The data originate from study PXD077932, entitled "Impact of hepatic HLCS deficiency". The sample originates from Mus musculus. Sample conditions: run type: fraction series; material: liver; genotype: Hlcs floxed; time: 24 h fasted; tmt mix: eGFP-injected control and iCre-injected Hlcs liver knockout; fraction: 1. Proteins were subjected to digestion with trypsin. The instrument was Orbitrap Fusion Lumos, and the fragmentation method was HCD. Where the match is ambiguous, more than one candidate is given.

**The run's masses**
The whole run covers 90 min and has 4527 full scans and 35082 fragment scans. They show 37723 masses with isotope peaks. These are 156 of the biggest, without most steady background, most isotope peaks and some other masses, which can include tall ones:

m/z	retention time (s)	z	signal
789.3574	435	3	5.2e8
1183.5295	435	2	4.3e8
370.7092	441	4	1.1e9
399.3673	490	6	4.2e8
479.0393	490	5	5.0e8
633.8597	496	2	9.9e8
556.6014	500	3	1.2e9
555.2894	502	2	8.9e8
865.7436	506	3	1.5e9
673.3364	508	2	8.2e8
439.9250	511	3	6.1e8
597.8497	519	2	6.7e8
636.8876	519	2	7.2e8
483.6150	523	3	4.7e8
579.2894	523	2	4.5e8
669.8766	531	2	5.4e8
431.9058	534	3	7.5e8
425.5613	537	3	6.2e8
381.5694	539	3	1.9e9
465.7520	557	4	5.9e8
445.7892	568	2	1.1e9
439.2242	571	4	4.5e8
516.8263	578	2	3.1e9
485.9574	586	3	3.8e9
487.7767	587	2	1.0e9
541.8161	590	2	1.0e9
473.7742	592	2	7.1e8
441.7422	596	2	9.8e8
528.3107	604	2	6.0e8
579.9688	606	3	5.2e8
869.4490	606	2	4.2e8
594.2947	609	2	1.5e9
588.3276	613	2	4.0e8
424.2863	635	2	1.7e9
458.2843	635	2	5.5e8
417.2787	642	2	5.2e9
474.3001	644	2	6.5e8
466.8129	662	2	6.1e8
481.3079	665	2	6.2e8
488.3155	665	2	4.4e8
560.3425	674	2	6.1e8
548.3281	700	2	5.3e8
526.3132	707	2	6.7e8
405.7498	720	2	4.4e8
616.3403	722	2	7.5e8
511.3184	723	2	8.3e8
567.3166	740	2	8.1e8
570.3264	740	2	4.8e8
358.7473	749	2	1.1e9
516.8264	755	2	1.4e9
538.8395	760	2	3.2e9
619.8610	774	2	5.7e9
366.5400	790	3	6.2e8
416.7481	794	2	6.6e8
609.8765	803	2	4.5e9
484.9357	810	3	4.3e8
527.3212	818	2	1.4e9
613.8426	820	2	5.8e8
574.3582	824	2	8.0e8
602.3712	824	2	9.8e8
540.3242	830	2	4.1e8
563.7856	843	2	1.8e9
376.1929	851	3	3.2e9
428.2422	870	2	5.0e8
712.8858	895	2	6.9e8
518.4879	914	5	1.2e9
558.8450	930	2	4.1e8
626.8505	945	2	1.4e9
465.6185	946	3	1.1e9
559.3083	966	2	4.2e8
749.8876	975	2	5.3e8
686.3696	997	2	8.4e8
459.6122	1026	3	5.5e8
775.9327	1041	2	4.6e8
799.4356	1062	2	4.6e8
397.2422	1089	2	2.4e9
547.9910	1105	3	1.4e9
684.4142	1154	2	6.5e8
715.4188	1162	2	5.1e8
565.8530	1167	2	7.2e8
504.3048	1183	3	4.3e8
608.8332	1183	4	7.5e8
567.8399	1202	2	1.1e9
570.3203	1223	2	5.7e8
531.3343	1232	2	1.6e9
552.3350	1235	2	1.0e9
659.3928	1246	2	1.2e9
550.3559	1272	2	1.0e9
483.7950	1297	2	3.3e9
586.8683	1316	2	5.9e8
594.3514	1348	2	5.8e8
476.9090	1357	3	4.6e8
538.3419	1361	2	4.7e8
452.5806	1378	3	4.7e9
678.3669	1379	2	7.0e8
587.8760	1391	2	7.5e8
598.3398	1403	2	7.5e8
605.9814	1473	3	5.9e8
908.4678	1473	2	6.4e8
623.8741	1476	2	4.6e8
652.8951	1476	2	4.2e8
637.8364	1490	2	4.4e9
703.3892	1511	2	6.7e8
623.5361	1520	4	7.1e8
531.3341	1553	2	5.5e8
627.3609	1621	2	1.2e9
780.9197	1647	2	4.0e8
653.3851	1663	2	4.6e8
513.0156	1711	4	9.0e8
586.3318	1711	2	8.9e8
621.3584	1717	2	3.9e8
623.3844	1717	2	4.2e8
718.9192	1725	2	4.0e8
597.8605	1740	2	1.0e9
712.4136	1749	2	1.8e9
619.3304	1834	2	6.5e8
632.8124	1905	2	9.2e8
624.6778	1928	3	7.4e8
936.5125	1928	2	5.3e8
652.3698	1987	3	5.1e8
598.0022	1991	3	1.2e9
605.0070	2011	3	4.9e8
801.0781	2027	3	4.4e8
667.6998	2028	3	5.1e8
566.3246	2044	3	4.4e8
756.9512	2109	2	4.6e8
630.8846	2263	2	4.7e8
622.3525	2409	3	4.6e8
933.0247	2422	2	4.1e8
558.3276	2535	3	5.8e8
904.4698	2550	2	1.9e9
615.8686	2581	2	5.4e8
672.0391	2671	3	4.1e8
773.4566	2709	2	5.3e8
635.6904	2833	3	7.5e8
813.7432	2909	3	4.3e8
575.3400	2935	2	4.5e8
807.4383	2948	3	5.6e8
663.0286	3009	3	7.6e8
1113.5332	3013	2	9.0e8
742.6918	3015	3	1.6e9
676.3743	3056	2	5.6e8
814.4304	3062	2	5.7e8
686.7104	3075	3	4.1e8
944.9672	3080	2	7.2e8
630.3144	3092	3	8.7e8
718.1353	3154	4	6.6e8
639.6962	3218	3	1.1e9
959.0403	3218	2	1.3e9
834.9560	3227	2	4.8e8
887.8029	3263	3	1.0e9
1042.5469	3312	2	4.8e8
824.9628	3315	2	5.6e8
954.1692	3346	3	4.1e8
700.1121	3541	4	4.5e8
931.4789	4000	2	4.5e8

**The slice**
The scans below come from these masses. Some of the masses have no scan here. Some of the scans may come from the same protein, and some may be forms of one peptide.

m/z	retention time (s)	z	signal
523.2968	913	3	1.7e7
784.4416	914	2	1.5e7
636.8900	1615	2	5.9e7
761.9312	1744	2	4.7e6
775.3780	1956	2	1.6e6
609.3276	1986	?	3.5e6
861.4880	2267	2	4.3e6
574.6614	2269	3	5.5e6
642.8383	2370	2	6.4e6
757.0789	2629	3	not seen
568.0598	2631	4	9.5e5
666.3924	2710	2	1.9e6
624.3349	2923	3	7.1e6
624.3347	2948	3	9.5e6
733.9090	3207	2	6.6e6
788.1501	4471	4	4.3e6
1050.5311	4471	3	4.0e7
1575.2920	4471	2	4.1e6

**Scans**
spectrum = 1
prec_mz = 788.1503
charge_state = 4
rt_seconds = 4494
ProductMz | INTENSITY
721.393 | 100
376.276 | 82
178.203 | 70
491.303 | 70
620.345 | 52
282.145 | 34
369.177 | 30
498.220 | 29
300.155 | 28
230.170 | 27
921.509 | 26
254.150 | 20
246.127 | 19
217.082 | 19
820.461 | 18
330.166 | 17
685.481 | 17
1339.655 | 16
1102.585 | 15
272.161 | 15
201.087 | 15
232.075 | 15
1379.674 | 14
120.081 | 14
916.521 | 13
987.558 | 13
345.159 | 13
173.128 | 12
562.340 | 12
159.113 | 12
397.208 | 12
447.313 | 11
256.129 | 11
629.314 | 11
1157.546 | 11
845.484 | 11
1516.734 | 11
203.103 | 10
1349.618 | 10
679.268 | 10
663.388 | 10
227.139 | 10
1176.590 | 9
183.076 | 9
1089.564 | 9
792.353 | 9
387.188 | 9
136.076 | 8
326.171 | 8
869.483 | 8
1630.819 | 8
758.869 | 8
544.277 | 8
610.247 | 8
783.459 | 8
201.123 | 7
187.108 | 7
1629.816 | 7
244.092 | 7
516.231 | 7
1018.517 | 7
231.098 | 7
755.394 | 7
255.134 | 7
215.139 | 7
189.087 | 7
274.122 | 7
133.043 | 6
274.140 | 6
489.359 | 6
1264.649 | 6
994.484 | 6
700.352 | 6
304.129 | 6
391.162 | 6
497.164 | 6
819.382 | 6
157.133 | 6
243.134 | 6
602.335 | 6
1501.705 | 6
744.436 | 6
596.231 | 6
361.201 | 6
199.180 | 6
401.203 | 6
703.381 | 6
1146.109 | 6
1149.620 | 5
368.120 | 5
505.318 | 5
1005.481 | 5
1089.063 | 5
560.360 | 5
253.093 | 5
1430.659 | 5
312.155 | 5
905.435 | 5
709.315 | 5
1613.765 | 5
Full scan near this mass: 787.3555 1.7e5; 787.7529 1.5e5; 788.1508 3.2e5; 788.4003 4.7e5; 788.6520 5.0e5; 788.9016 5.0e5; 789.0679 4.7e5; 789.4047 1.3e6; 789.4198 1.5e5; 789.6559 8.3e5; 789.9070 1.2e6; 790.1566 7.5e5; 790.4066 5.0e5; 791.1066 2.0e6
Fragment annotation: 376.276 y1 +K[TMT6plex]; 491.303 y2 +D; 620.345 y3 +E; 721.393 y4 +T; 361.201 y4(2+); 820.461 y5 +V; 921.509 y6 +T; 1149.620 y8 +EV; 1264.649 y9 +D; 1379.674 y10 +D; 1516.734 y11 +H; 758.869 y11(2+); 1629.816 y12 +L; 1089.063 y17(2+); 201.087 b2 +[Acetyl]-AS; 300.155 b3 +V; 387.188 b4 +S; 516.231 b5 +E; 629.314 b6 +L; 700.352 b7 +A; 602.335 y3-H2O; 703.381 y4-H2O; 183.076 b2-H2O; 282.145 b3-H2O; 369.177 b4-H2O; 498.220 b5-H2O; 272.161 a3; 159.113 internal-SV-CO; 173.128 internal-VT-CO; 187.108 internal-SV; 189.087 internal-SE-CO; 201.123 internal-VT; 203.103 internal-TE-CO; 215.139 internal-EL-CO; 217.082 internal-SE; 231.098 internal-TE; 232.075 internal-AC[Carbamidomethyl]; 243.134 internal-EL; 246.127 internal-C[Carbamidomethyl]I-CO; 253.093 internal-HD; 256.129 internal-SVS-H2O; 274.122 internal-C[Carbamidomethyl]I; 274.140 internal-SVS; 312.155 internal-SEL-H2O; 330.166 internal-SEL; 345.159 internal-LAC[Carbamidomethyl]; 368.120 internal-HDD; 401.203 internal-SELA; 497.164 internal-HDDE; 133.043 imm C(cam); 136.076 imm Y; 230.170 cleaved tag; 1089.564 y17(2+)+i; 1630.819 y12+i
Sequences that fit: {"[Acetyl]-ASVSELAC[Carbamidomethyl]IYSALILHDDEVTVTEDK[TMT6plex]": 0.99}
From: Large ribosomal subunit protein P1 (Rplp1, P47955)

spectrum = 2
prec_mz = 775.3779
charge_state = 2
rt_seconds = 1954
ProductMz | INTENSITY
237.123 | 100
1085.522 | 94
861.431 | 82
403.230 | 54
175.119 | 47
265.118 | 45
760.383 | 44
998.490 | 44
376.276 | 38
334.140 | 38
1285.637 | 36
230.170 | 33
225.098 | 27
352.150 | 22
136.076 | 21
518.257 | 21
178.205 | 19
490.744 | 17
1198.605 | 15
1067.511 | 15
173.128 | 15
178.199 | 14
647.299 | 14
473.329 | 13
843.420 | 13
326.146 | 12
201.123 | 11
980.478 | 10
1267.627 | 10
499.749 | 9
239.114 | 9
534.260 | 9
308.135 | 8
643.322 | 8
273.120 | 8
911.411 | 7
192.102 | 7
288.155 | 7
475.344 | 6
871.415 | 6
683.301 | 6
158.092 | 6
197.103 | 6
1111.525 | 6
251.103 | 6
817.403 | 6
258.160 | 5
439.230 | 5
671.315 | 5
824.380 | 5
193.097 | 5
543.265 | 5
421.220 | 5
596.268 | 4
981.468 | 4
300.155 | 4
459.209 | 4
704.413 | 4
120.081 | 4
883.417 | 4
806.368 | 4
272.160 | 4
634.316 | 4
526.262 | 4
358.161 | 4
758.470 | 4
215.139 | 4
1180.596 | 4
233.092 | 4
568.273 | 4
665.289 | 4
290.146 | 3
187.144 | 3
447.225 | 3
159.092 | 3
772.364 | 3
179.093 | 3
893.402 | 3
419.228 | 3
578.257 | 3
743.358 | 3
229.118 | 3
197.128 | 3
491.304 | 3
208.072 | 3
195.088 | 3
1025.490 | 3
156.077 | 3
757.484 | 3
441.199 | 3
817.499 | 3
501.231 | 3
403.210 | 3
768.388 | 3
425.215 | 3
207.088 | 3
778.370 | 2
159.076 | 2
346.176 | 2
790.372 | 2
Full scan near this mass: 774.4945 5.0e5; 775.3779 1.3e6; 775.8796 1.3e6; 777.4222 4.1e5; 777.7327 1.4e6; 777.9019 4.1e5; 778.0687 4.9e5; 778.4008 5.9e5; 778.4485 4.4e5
Fragment annotation: 175.119 y1 +R; 290.146 y2 +D; 403.230 y3 +L; 518.257 y4 +D; 647.299 y5 +E; 760.383 y6 +L; 861.431 y7 +T; 998.490 y8 +H; 499.749 y8(2+); 1085.522 y9 +S; 543.265 y9(2+); 1198.605 y10 +I; 1285.637 y11 +S; 643.322 y11(2+); 265.118 b2 +TY; 352.150 b3 +S; 790.372 b7; 158.092 y1-NH3; 273.120 y2-NH3; 501.231 y4-NH3; 743.358 y6-NH3; 843.420 y7-H2O; 980.478 y8-H2O; 981.468 y8-NH3; 490.744 y8-H2O(2+); 1067.511 y9-H2O; 1180.596 y10-H2O; 1267.627 y11-H2O; 634.316 y11-H2O(2+); 334.140 b3-H2O; 447.225 b4-H2O; 534.260 b5-H2O; 671.315 b6-H2O; 772.364 b7-H2O; 237.123 a2; 173.128 internal-SI-CO; 187.144 internal-TL-CO; 197.103 internal-SH-CO; 197.128 internal-TL-H2O; 201.123 internal-SI; 207.088 internal-SH-H2O; 215.139 internal-TL; 225.098 internal-SH; 229.118 internal-DL; 233.092 internal-YS-H2O; 239.114 internal-HT; 251.103 internal-YS; 288.155 internal-SIS; 308.135 internal-SHT-H2O; 326.146 internal-SHT; 358.161 internal-LED; 425.215 internal-SISH; 439.230 internal-ISHT; 459.209 internal-TLED; 136.076 imm Y
Sequences that fit: {"TYSISHTLEDLDR": 0.99}
From: UDP-glucuronosyltransferase 1A9 (Ugt1a9, Q62452)

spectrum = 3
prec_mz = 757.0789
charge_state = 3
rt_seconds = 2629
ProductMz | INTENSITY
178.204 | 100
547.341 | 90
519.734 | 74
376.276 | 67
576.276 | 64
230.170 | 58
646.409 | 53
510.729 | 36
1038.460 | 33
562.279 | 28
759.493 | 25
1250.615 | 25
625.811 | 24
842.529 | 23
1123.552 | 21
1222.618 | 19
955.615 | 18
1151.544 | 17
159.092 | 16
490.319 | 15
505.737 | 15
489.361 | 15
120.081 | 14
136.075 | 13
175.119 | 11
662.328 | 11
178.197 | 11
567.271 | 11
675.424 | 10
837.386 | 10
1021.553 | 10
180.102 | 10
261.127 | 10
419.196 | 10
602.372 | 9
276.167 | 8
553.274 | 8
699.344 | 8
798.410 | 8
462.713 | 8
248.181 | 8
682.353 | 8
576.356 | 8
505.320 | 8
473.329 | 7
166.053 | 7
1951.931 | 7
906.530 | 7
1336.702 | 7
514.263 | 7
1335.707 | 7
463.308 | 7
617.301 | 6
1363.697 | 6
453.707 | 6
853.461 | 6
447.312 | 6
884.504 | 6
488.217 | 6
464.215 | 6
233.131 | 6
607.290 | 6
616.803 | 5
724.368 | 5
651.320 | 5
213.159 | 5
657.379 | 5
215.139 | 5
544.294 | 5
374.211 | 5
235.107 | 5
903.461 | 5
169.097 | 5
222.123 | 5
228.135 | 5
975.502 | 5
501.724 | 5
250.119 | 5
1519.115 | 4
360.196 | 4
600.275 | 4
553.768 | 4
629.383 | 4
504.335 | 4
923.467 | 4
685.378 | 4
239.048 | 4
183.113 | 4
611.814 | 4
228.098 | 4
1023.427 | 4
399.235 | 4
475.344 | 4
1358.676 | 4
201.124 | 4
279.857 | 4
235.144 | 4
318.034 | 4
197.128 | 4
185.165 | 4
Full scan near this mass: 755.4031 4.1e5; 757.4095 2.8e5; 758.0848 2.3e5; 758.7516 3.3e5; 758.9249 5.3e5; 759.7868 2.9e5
Fragment annotation: 376.276 y1 +K[TMT6plex]; 490.319 y2 +N; 547.341 y3 +G; 646.409 y4 +V; 759.493 y5 +L; 906.530 y6 +M[Oxidation]; 399.235 b3 +ELR; 514.263 b4 +D; 651.320 b5 +H; 837.386 b7 +AD; 419.196 b7(2+); 462.713 b8(2+) +S; 1038.460 b9 +N; 519.734 b9(2+); 1151.544 b10 +I; 576.276 b10(2+); 1250.615 b11 +V; 625.811 b11(2+); 1363.697 b12 +I; 682.353 b12(2+); 629.383 y4-NH3; 842.529 y6-CH4SO; 955.615 y7-CH4SO; 453.707 b8-H2O(2+); 510.729 b9-H2O(2+); 567.271 b10-H2O(2+); 616.803 b11-H2O(2+); 617.301 b11-NH3(2+); 215.139 a2; 1123.552 a10; 1222.618 a11; 1335.707 a12; 185.165 internal-IV-CO; 213.159 internal-IV; 228.135 internal-NI; 233.131 internal-IM[Oxidation]-CO; 261.127 internal-IM[Oxidation]; 360.196 internal-VIM[Oxidation]; 374.211 internal-IM[Oxidation]L; 230.170 cleaved tag; 1336.702 a12+i
Sequences that fit: {"ELRDHADSNIVIM[Oxidation]LVGNK[TMT6plex]": 0.99}
From: Ras-related protein Rab-11B (Rab11b, P46638) (or a close relative)

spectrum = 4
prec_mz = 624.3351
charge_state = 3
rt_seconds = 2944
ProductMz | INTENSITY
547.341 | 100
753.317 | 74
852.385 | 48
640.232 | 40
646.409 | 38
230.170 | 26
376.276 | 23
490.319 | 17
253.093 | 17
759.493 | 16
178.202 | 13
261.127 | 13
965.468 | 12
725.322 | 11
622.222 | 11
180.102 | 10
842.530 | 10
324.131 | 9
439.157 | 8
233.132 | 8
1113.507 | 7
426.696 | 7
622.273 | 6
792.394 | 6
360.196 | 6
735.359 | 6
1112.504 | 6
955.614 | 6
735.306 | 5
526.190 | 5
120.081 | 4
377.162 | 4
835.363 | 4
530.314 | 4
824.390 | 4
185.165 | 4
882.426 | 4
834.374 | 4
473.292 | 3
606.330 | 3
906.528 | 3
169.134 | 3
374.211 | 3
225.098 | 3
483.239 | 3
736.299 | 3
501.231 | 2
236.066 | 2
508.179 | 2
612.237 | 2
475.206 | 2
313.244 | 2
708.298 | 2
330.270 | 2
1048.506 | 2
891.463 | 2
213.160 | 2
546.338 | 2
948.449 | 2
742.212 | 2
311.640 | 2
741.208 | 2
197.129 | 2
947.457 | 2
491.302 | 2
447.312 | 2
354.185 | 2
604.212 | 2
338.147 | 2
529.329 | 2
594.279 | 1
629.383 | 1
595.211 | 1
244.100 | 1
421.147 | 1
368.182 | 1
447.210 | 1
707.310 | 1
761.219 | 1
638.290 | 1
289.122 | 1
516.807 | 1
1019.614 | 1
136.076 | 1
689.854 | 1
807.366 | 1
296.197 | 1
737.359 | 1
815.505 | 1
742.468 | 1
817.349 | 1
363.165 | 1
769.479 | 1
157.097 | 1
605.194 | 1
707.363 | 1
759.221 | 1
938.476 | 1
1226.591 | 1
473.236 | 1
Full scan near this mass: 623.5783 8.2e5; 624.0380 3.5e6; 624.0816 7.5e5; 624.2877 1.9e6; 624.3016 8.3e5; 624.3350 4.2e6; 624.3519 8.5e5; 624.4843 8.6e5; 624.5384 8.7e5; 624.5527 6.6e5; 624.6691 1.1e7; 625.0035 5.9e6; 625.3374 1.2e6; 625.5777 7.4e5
Relative to scan 3, the neutral mass is about 398.23 Da lighter. Recurring here: scan 3's y1, y2, y3, y4, y5 and y6. Moved by the same mass, divided by the ion's charge: scan 3's b5 to 253.093 (b2 here), b7 to 439.157 (b4 here), b9 to 640.232 (b6 here), b10 to 753.317 (b7 here), b10(2+) to 377.162 (b7(2+) here).
Fragment annotation: 376.276 y1 +K[TMT6plex]; 490.319 y2 +N; 547.341 y3 +G; 646.409 y4 +V; 759.493 y5 +L; 906.528 y6 +M[Oxidation]; 1019.614 y7 +I; 253.093 b2 +DH; 324.131 b3 +A; 439.157 b4 +D; 526.190 b5 +S; 640.232 b6 +N; 753.317 b7 +I; 377.162 b7(2+); 852.385 b8 +V; 426.696 b8(2+); 965.468 b9 +I; 483.239 b9(2+); 1112.504 b10 +M[Oxidation]; 473.292 y2-NH3; 529.329 y3-H2O; 530.314 y3-NH3; 629.383 y4-NH3; 742.468 y5-NH3; 842.530 y6-CH4SO; 955.614 y7-CH4SO; 421.147 b4-H2O; 508.179 b5-H2O; 622.222 b6-H2O; 735.306 b7-H2O; 834.374 b8-H2O; 835.363 b8-NH3; 947.457 b9-H2O; 948.449 b9-NH3; 1048.506 b10-CH4SO; 225.098 a2; 612.237 a6; 725.322 a7; 824.390 a8; 157.097 internal-VG; 185.165 internal-IV-CO; 213.160 internal-IV; 233.132 internal-IM[Oxidation]-CO; 261.127 internal-IM[Oxidation]; 360.196 internal-VIM[Oxidation]; 374.211 internal-IM[Oxidation]L; 230.170 cleaved tag; 1113.507 b10+i
Sequences that fit: {"DHADSNIVIM[Oxidation]LVGNK[TMT6plex]": 0.99}
From: Ras-related protein Rab-11B (Rab11b, P46638) (or a close relative)

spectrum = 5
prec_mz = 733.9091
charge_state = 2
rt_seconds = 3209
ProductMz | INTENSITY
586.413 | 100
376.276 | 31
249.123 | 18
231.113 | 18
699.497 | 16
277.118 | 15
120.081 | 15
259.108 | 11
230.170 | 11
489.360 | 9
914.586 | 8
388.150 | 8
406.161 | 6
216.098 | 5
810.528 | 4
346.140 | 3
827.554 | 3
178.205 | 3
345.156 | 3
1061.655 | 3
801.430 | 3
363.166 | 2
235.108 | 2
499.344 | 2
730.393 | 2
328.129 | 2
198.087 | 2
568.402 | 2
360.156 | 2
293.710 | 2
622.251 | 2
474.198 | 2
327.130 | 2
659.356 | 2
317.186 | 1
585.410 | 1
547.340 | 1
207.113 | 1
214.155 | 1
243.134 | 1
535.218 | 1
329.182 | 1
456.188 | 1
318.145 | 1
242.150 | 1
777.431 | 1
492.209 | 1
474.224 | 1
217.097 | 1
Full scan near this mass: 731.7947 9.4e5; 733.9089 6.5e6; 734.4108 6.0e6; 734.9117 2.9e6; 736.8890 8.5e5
Fragment annotation: 376.276 y1 +K[TMT6plex]; 489.360 y2 +L; 586.413 y3 +P; 699.497 y4 +L; 827.554 y5 +Q; 914.586 y6 +S; 1061.655 y7 +F; 277.118 b2 +EF; 406.161 b3 +E; 568.402 y3-H2O; 810.528 y5-NH3; 259.108 b2-H2O; 388.150 b3-H2O; 535.218 b4-H2O; 622.251 b5-H2O; 249.123 a2; 198.087 internal-SQ-H2O; 207.113 internal-FS-CO; 214.155 internal-QL-CO; 216.098 internal-SQ; 217.097 internal-FS-H2O; 235.108 internal-FS; 242.150 internal-QL; 329.182 internal-SQL; 345.156 internal-FSQ-H2O; 363.166 internal-FSQ; 492.209 internal-EFSQ; 120.081 imm F; 230.170 cleaved tag
Sequences that fit: {"EFEFSQLPLK[TMT6plex]": 0.99}
From: Signal recognition particle receptor subunit beta (Srprb, P47758)

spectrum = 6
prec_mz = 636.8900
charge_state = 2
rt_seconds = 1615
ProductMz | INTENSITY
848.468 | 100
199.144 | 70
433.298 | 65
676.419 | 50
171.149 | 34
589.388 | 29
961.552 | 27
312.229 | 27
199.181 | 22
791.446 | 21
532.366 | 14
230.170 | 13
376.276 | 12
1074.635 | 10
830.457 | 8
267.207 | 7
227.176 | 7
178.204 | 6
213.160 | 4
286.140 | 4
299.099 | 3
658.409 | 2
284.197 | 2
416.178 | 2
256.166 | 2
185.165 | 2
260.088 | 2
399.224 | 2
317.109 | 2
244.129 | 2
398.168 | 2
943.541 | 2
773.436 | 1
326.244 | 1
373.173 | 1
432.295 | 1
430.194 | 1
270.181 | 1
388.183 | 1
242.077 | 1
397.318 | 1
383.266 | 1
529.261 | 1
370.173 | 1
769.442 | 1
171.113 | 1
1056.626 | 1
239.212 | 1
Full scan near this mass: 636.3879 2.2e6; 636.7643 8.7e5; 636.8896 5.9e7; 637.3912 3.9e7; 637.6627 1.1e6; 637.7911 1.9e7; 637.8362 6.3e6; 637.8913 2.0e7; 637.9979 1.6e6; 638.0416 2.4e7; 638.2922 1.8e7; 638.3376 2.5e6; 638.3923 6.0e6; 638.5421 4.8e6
Fragment annotation: 376.276 y1 +K[TMT6plex]; 433.298 y2 +G; 532.366 y3 +V; 589.388 y4 +G; 676.419 y5 +S; 791.446 y6 +D; 848.468 y7 +G; 961.552 y8 +I; 1074.635 y9 +L; 199.144 b2 +VV; 312.229 b3 +L; 658.409 y5-H2O; 773.436 y6-H2O; 830.457 y7-H2O; 943.541 y8-H2O; 1056.626 y9-H2O; 171.149 a2; 171.113 internal-IG; 185.165 internal-VL-CO; 199.181 internal-LI-CO; 213.160 internal-VL; 227.176 internal-LI; 242.077 internal-GDS-H2O; 244.129 internal-SGV; 260.088 internal-GDS; 284.197 internal-LIG; 286.140 internal-IGD; 317.109 internal-GDSG; 326.244 internal-VLI; 373.173 internal-IGDS; 383.266 internal-VLIG; 399.224 internal-LIGD; 230.170 cleaved tag
Sequences that fit: {"VVLIGDSGVGK[TMT6plex]": 0.99}
From: Ras-related protein Rab-11B (Rab11b, P46638) (or a close relative)

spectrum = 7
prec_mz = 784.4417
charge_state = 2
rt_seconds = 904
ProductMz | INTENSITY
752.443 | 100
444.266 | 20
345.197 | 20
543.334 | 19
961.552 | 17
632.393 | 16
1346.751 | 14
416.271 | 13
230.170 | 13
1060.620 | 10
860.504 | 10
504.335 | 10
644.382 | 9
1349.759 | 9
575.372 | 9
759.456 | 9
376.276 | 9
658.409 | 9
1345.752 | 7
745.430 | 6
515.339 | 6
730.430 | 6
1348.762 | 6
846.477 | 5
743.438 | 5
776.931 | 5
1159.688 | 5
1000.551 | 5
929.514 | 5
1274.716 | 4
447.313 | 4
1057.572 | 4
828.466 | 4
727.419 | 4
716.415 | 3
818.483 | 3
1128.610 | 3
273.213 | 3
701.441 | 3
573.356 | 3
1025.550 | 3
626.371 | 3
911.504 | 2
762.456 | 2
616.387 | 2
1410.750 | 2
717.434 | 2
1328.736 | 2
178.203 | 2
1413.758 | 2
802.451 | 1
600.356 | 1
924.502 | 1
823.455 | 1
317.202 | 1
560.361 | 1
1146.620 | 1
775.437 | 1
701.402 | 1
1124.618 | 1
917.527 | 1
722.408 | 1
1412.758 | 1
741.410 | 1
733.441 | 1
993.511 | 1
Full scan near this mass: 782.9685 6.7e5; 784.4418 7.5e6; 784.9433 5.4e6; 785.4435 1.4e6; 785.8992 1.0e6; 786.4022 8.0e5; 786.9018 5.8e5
Fragment annotation: 376.276 y1 +K[TMT6plex]; 447.313 y2 +A; 504.335 y3 +G; 575.372 y4 +A; 722.408 y5 +M[Oxidation]; 823.455 y6 +T; 924.502 y7 +T; 1025.550 y8 +T; 1124.618 y9 +V; 345.197 b1 +[TMT6plex]-D; 444.266 b2 +V; 543.334 b3 +V; 644.382 b4 +T; 745.430 b5 +T; 846.477 b6 +T; 993.511 b7 +M[Oxidation]; 658.409 y5-CH4SO; 759.456 y6-CH4SO; 860.504 y7-CH4SO; 961.552 y8-CH4SO; 1060.620 y9-CH4SO; 1159.688 y10-CH4SO; 626.371 b4-H2O; 727.419 b5-H2O; 828.466 b6-H2O; 929.514 b7-CH4SO; 1000.551 b8-CH4SO; 1057.572 b9-CH4SO; 1128.610 b10-CH4SO; 317.202 a1; 416.271 a2; 515.339 a3; 616.387 a4; 717.434 a5; 818.483 a6; 752.443 precursor-CH4SO(2+); 775.437 precursor-H2O(2+); 230.170 cleaved tag
Sequences that fit: {"[TMT6plex]-DVVTTTM[Oxidation]AGAK[TMT6plex]": 0.99}
From: Perilipin-2 (Plin2, P43883)

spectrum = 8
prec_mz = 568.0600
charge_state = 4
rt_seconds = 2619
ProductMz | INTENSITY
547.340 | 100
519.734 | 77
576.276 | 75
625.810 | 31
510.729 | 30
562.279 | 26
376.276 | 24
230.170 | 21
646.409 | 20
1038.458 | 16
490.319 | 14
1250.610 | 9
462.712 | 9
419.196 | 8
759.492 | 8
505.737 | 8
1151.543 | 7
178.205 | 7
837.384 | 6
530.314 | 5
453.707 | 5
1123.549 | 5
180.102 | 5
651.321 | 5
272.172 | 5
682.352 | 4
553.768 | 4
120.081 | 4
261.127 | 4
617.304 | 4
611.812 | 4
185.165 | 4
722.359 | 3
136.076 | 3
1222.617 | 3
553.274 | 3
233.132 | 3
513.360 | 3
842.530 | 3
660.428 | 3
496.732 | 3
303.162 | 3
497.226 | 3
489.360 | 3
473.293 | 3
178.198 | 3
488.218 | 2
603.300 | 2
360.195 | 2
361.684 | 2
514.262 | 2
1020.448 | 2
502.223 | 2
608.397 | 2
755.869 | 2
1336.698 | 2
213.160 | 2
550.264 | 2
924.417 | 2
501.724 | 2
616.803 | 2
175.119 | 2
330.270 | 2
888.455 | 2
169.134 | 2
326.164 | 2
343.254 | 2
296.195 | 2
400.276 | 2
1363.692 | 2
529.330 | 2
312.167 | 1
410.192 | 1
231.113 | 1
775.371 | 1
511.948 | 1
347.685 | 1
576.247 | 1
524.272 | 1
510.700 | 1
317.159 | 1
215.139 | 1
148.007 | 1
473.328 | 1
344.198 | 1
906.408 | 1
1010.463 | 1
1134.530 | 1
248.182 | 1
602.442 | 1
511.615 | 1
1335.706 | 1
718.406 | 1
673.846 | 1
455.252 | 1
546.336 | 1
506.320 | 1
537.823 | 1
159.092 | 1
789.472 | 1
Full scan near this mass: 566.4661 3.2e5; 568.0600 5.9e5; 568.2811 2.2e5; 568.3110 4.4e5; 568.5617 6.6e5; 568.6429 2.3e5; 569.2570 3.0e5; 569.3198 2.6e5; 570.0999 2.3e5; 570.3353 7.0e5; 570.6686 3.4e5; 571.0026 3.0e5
The same neutral mass as scan 3, at another charge and at about the same time. Shared peaks include that scan's b11(2+), b12, b12(2+), y1, y2, y3, y4 and y5.
Fragment annotation: 376.276 y1 +K[TMT6plex]; 490.319 y2 +N; 547.340 y3 +G; 646.409 y4 +V; 759.492 y5 +L; 514.262 b4; 651.321 b5 +H; 326.164 b5(2+); 722.359 b6 +A; 361.684 b6(2+); 837.384 b7 +D; 419.196 b7(2+); 924.417 b8 +S; 462.712 b8(2+); 1038.458 b9 +N; 519.734 b9(2+); 1151.543 b10 +I; 576.276 b10(2+); 1250.610 b11 +V; 625.810 b11(2+); 1363.692 b12 +I; 682.352 b12(2+); 755.869 b13(2+) +M[Oxidation]; 473.293 y2-NH3; 529.330 y3-H2O; 530.314 y3-NH3; 842.530 y6-CH4SO; 317.159 b5-H2O(2+); 410.192 b7-H2O(2+); 906.408 b8-H2O; 453.707 b8-H2O(2+); 1020.448 b9-H2O; 510.729 b9-H2O(2+); 616.803 b11-H2O(2+); 215.139 a2; 1010.463 a9; 1123.549 a10; 1222.617 a11; 1335.706 a12; 185.165 internal-IV-CO; 213.160 internal-IV; 233.132 internal-IM[Oxidation]-CO; 261.127 internal-IM[Oxidation]; 360.195 internal-VIM[Oxidation]; 230.170 cleaved tag
Sequences that fit: {"ELRDHADSNIVIM[Oxidation]LVGNK[TMT6plex]": 0.99}
From: Ras-related protein Rab-11B (Rab11b, P46638) (or a close relative)

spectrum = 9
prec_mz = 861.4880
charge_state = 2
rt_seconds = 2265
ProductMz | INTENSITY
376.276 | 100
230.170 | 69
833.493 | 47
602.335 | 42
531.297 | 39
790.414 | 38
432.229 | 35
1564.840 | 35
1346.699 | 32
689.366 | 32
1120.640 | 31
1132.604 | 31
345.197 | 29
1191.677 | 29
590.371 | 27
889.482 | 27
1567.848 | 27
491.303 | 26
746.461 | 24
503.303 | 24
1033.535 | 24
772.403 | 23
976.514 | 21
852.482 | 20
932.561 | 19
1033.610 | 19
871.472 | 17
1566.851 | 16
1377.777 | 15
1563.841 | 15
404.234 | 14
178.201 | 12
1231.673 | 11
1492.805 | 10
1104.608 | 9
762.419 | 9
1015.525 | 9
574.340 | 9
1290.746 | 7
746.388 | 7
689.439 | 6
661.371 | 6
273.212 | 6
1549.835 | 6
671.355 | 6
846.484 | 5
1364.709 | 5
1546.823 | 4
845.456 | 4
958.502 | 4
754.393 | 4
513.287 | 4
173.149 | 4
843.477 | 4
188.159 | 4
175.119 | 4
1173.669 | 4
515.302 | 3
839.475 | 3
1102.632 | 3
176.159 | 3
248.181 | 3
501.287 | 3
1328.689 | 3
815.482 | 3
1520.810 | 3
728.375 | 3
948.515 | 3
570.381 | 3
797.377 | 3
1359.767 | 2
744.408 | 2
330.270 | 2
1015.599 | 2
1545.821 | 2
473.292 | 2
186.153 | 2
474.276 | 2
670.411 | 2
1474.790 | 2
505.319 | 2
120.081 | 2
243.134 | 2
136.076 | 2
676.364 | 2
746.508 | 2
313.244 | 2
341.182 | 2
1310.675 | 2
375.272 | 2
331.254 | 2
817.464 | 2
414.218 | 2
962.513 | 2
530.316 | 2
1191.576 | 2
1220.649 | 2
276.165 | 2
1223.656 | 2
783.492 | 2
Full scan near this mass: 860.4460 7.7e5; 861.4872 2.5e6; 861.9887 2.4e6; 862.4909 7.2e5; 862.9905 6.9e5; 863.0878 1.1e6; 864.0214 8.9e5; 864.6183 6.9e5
Fragment annotation: 376.276 y1 +K[TMT6plex]; 491.303 y2 +D; 590.371 y3 +V; 689.439 y4 +V; 746.461 y5 +G; 833.493 y6 +S; 932.561 y7 +V; 1033.610 y8 +T; 1120.640 y9 +S; 1191.677 y10 +A; 1290.746 y11 +V; 1377.777 y12 +S; 345.197 b1 +[TMT6plex]-D; 432.229 b2 +S; 531.297 b3 +V; 602.335 b4 +A; 689.366 b5 +S; 790.414 b6 +T; 889.482 b7 +V; 976.514 b8 +S; 1033.535 b9 +G; 1132.604 b10 +V; 1231.673 b11 +V; 1346.699 b12 +D; 473.292 y2-H2O; 474.276 y2-NH3; 815.482 y6-H2O; 1015.599 y8-H2O; 1102.632 y9-H2O; 1173.669 y10-H2O; 1359.767 y12-H2O; 414.218 b2-H2O; 513.287 b3-H2O; 671.355 b5-H2O; 772.403 b6-H2O; 871.472 b7-H2O; 958.502 b8-H2O; 1015.525 b9-H2O; 1328.689 b12-H2O; 404.234 a2; 503.303 a3; 574.340 a4; 661.371 a5; 762.419 a6; 948.515 a8; 1104.608 a10; 852.482 precursor-H2O(2+); 230.170 cleaved tag
Sequences that fit: {"[TMT6plex]-DSVASTVSGVVDK[TMT6plex]": 0.99}
From: Perilipin-2 (Plin2, P43883)

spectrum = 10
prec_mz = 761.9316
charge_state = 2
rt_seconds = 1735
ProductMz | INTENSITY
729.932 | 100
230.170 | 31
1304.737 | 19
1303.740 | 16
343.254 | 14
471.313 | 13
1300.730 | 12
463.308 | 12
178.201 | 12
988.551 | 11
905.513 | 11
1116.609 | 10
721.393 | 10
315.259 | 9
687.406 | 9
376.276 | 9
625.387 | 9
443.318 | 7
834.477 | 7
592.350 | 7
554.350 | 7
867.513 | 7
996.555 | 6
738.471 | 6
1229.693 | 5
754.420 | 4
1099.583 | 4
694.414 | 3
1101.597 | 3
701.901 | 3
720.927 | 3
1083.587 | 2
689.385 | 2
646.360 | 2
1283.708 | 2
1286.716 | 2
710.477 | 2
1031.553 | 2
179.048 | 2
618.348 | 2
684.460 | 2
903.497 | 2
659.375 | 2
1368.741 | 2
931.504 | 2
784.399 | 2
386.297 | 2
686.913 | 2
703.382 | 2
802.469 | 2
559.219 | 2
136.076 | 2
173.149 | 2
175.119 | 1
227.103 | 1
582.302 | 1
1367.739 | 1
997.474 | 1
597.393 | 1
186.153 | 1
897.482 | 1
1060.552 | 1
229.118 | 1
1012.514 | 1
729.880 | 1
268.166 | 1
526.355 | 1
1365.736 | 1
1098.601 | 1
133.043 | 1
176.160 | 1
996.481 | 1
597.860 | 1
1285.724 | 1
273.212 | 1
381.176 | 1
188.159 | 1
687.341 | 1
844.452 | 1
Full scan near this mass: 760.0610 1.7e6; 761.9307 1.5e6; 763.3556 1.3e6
Fragment annotation: 376.276 y1 +K[TMT6plex]; 463.308 y2 +S; 592.350 y3 +E; 721.393 y4 +E; 834.477 y5 +I; 905.513 y6 +A; 343.254 b1 +[TMT6plex]-L; 471.313 b2 +Q; 618.348 b3 +M[Oxidation]; 689.385 b4 +A; 802.469 b5 +I; 931.504 b6 +E; 1060.552 b7 +E; 703.382 y4-H2O; 988.551 y7-CH4SO; 1116.609 y8-CH4SO; 554.350 b3-CH4SO; 625.387 b4-CH4SO; 738.471 b5-CH4SO; 867.513 b6-CH4SO; 996.555 b7-CH4SO; 1083.587 b8-CH4SO; 315.259 a1; 443.318 a2; 729.932 precursor-CH4SO(2+); 230.170 cleaved tag
Sequences that fit: {"[TMT6plex]-LQM[Oxidation]AIEESK[TMT6plex]": 0.99}
From: Epsin-1 (Epn1, Q80VP1)

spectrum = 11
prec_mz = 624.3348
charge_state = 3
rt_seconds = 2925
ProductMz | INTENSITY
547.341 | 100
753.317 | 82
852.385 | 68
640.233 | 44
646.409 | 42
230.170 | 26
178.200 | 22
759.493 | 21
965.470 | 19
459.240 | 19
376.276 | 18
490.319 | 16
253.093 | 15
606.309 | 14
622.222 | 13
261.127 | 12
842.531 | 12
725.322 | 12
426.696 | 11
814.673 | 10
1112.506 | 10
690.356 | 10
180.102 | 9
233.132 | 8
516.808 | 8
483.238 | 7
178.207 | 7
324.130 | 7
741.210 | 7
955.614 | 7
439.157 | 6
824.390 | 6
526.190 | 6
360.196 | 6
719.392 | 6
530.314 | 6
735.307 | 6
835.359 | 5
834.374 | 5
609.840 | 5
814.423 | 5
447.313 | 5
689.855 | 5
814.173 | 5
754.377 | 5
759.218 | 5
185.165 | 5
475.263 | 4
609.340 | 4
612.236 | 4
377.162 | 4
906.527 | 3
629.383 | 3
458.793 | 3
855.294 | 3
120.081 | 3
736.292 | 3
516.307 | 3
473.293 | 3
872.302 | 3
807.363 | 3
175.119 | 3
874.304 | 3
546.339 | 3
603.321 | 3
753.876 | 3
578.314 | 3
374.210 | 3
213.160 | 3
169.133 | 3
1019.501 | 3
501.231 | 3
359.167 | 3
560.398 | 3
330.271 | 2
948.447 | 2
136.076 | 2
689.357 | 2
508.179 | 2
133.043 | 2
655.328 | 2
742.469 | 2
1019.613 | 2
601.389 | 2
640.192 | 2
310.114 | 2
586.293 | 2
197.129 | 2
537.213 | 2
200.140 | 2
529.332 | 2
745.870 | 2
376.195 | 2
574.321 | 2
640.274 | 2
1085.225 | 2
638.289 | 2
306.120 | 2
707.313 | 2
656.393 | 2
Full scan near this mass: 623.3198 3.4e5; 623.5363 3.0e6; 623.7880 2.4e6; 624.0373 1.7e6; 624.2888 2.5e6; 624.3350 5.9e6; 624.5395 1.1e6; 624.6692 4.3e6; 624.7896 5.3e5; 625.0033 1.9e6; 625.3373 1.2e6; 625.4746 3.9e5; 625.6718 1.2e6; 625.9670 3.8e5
The same precursor as scan 4 and at about the same time. Recurring here: scan 4's b10, y1, y2, y3, y4, y5, y6 and y7.
Fragment annotation: 376.276 y1 +K[TMT6plex]; 490.319 y2 +N; 547.341 y3 +G; 646.409 y4 +V; 759.493 y5 +L; 906.527 y6 +M[Oxidation]; 1019.613 y7 +I; 253.093 b2 +DH; 324.130 b3 +A; 439.157 b4 +D; 526.190 b5 +S; 640.233 b6 +N; 753.317 b7 +I; 377.162 b7(2+); 852.385 b8 +V; 426.696 b8(2+); 965.470 b9 +I; 483.238 b9(2+); 1112.506 b10 +M[Oxidation]; 473.293 y2-NH3; 529.332 y3-H2O; 530.314 y3-NH3; 629.383 y4-NH3; 742.469 y5-NH3; 842.531 y6-CH4SO; 955.614 y7-CH4SO; 306.120 b3-H2O; 508.179 b5-H2O; 622.222 b6-H2O; 735.307 b7-H2O; 736.292 b7-NH3; 834.374 b8-H2O; 835.359 b8-NH3; 948.447 b9-NH3; 612.236 a6; 725.322 a7; 824.390 a8; 185.165 internal-IV-CO; 213.160 internal-IV; 233.132 internal-IM[Oxidation]-CO; 261.127 internal-IM[Oxidation]; 360.196 internal-VIM[Oxidation]; 374.210 internal-IM[Oxidation]L; 230.170 cleaved tag
Sequences that fit: {"DHADSNIVIM[Oxidation]LVGNK[TMT6plex]": 0.99}
From: Ras-related protein Rab-11B (Rab11b, P46638) (or a close relative)

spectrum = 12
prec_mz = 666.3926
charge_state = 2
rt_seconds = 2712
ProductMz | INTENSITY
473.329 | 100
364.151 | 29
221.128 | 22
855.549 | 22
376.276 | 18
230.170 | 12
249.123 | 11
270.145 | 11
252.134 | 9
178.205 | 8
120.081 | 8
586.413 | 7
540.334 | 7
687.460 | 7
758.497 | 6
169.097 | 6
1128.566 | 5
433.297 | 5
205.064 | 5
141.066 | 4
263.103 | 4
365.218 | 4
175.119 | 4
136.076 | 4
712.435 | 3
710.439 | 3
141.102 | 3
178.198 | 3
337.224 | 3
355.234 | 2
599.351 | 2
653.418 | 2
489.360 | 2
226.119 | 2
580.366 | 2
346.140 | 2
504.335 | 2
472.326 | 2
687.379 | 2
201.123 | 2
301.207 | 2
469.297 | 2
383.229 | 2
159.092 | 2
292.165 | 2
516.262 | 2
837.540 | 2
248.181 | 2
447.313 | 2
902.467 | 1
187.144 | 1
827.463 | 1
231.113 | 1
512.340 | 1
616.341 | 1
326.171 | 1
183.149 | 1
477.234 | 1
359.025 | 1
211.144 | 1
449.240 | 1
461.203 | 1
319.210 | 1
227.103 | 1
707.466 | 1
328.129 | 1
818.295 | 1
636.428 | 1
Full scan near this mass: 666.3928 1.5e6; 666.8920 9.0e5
Fragment annotation: 376.276 y1 +K[TMT6plex]; 473.329 y2 +P; 586.413 y3 +I; 687.460 y4 +T; 758.497 y5 +A; 855.549 y6 +P; 249.123 b2 +TF; 364.151 b3 +D; 477.234 b4 +L; 837.540 y6-H2O; 231.113 b2-H2O; 346.140 b3-H2O; 221.128 a2; 449.240 a4; 141.102 internal-PA-CO; 169.097 internal-PA; 183.149 internal-LP-CO; 211.144 internal-LP; 252.134 internal-PAT-H2O; 263.103 internal-FD; 270.145 internal-PAT; 326.171 internal-DLP; 383.229 internal-LPAT; 120.081 imm F; 230.170 cleaved tag
Sequences that fit: {"TFDLPATIPK[TMT6plex]": 0.99}
From: Intercellular adhesion molecule 1 (Icam1, P13597)

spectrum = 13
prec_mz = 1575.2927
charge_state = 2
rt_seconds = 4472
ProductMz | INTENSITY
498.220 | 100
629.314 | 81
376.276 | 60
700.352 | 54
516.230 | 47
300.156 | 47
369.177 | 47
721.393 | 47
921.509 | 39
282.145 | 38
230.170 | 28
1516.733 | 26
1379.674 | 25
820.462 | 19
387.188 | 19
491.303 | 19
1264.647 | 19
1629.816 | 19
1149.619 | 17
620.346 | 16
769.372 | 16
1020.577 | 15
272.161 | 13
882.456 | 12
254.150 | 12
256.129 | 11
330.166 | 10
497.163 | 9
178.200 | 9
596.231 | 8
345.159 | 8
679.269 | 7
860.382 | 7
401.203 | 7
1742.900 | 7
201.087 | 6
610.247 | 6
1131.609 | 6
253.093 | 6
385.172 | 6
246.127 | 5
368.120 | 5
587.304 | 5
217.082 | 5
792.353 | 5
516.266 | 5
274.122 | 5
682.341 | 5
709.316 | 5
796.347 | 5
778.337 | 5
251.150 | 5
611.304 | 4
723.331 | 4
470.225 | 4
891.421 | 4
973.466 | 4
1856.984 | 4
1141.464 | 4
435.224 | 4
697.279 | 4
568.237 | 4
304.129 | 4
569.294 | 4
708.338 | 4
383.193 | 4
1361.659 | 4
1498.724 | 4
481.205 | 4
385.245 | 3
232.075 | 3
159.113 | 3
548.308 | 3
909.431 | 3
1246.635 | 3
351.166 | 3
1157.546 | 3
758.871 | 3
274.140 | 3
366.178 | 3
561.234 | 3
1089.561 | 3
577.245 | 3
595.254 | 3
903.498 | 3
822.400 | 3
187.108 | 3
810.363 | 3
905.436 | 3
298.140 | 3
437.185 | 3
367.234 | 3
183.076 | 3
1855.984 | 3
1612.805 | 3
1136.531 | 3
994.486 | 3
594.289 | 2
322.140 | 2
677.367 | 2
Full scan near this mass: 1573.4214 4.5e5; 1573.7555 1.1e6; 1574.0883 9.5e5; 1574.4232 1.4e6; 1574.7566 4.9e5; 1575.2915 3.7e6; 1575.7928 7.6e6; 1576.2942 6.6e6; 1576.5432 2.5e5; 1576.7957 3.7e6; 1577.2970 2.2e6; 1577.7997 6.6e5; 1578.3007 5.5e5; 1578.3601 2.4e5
The same neutral mass as scan 1, at another charge and at about the same time. Recurring here: scan 1's y4, y5, y6, y8, y9, y10, y11 and y12.
Fragment annotation: 376.276 y1 +K[TMT6plex]; 491.303 y2 +D; 620.346 y3 +E; 721.393 y4 +T; 820.462 y5 +V; 921.509 y6 +T; 1020.577 y7 +V; 1149.619 y8 +E; 1264.647 y9 +D; 1379.674 y10 +D; 1516.733 y11 +H; 1629.816 y12 +L; 1742.900 y13 +I; 1855.984 y14 +L; 201.087 b2 +[Acetyl]-AS; 300.156 b3 +V; 387.188 b4 +S; 516.230 b5 +E; 629.314 b6 +L; 700.352 b7 +A; 860.382 b8 +C[Carbamidomethyl]; 973.466 b9 +I; 1136.531 b10 +Y; 903.498 y6-H2O; 1131.609 y8-H2O; 1246.635 y9-H2O; 1361.659 y10-H2O; 1498.724 y11-H2O; 1612.805 y12-NH3; 183.076 b2-H2O; 282.145 b3-H2O; 369.177 b4-H2O; 498.220 b5-H2O; 611.304 b6-H2O; 682.341 b7-H2O; 272.161 a3; 159.113 internal-SV-CO; 187.108 internal-SV; 217.082 internal-SE; 232.075 internal-AC[Carbamidomethyl]; 246.127 internal-C[Carbamidomethyl]I-CO; 251.150 internal-LH; 253.093 internal-HD; 256.129 internal-SVS-H2O; 274.122 internal-C[Carbamidomethyl]I; 274.140 internal-SVS; 304.129 internal-YSA-H2O; 322.140 internal-YSA; 330.166 internal-SEL; 345.159 internal-LAC[Carbamidomethyl]; 366.178 internal-LHD; 368.120 internal-HDD; 385.245 internal-SALI; 401.203 internal-SELA; 435.224 internal-IYSA; 437.185 internal-C[Carbamidomethyl]IY; 481.205 internal-LHDD; 497.163 internal-HDDE; 230.170 cleaved tag; 1856.984 y14+i
Sequences that fit: {"[Acetyl]-ASVSELAC[Carbamidomethyl]IYSALILHDDEVTVTEDK[TMT6plex]": 0.99}
From: Large ribosomal subunit protein P1 (Rplp1, P47955)

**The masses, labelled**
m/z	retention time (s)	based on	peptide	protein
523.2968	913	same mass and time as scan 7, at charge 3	[TMT6plex]-DVVTTTM[Oxidation]AGAK[TMT6plex]	Plin2
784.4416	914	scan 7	[TMT6plex]-DVVTTTM[Oxidation]AGAK[TMT6plex]	Plin2
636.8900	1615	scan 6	VVLIGDSGVGK[TMT6plex]	Rab11b (or a close relative)
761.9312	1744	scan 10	[TMT6plex]-LQM[Oxidation]AIEESK[TMT6plex]	Epn1
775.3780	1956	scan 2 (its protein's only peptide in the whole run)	TYSISHTLEDLDR	Ugt1a9 (rests on one peptide)
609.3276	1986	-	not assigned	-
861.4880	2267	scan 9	[TMT6plex]-DSVASTVSGVVDK[TMT6plex]	Plin2
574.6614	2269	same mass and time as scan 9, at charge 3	[TMT6plex]-DSVASTVSGVVDK[TMT6plex]	Plin2
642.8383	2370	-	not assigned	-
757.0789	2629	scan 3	ELRDHADSNIVIM[Oxidation]LVGNK[TMT6plex]	Rab11b (or a close relative)
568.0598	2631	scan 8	ELRDHADSNIVIM[Oxidation]LVGNK[TMT6plex]	Rab11b (or a close relative)
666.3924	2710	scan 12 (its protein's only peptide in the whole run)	TFDLPATIPK[TMT6plex]	Icam1 (rests on one peptide)
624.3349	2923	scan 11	DHADSNIVIM[Oxidation]LVGNK[TMT6plex]	Rab11b (or a close relative)
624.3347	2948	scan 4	DHADSNIVIM[Oxidation]LVGNK[TMT6plex]	Rab11b (or a close relative)
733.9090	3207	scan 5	EFEFSQLPLK[TMT6plex]	Srprb
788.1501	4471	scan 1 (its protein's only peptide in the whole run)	[Acetyl]-ASVSELAC[Carbamidomethyl]IYSALILHDDEVTVTEDK[TMT6plex]	Rplp1 (rests on one peptide)
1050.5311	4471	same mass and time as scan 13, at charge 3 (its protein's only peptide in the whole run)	[Acetyl]-ASVSELAC[Carbamidomethyl]IYSALILHDDEVTVTEDK[TMT6plex]	Rplp1 (rests on one peptide)
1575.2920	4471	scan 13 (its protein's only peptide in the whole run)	[Acetyl]-ASVSELAC[Carbamidomethyl]IYSALILHDDEVTVTEDK[TMT6plex]	Rplp1 (rests on one peptide)

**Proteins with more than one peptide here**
- Scans 3, 4, 6, 8 and 11: 3 peptides of Ras-related protein Rab-11B (Rab11b, P46638). These scans cover residues 14-24 and 108-125 of its 218 residues. Each could also come from a close relative.
- Scans 7 and 9: 2 peptides of Perilipin-2 (Plin2, P43883). These scans cover residues 117-140 of its 425 residues.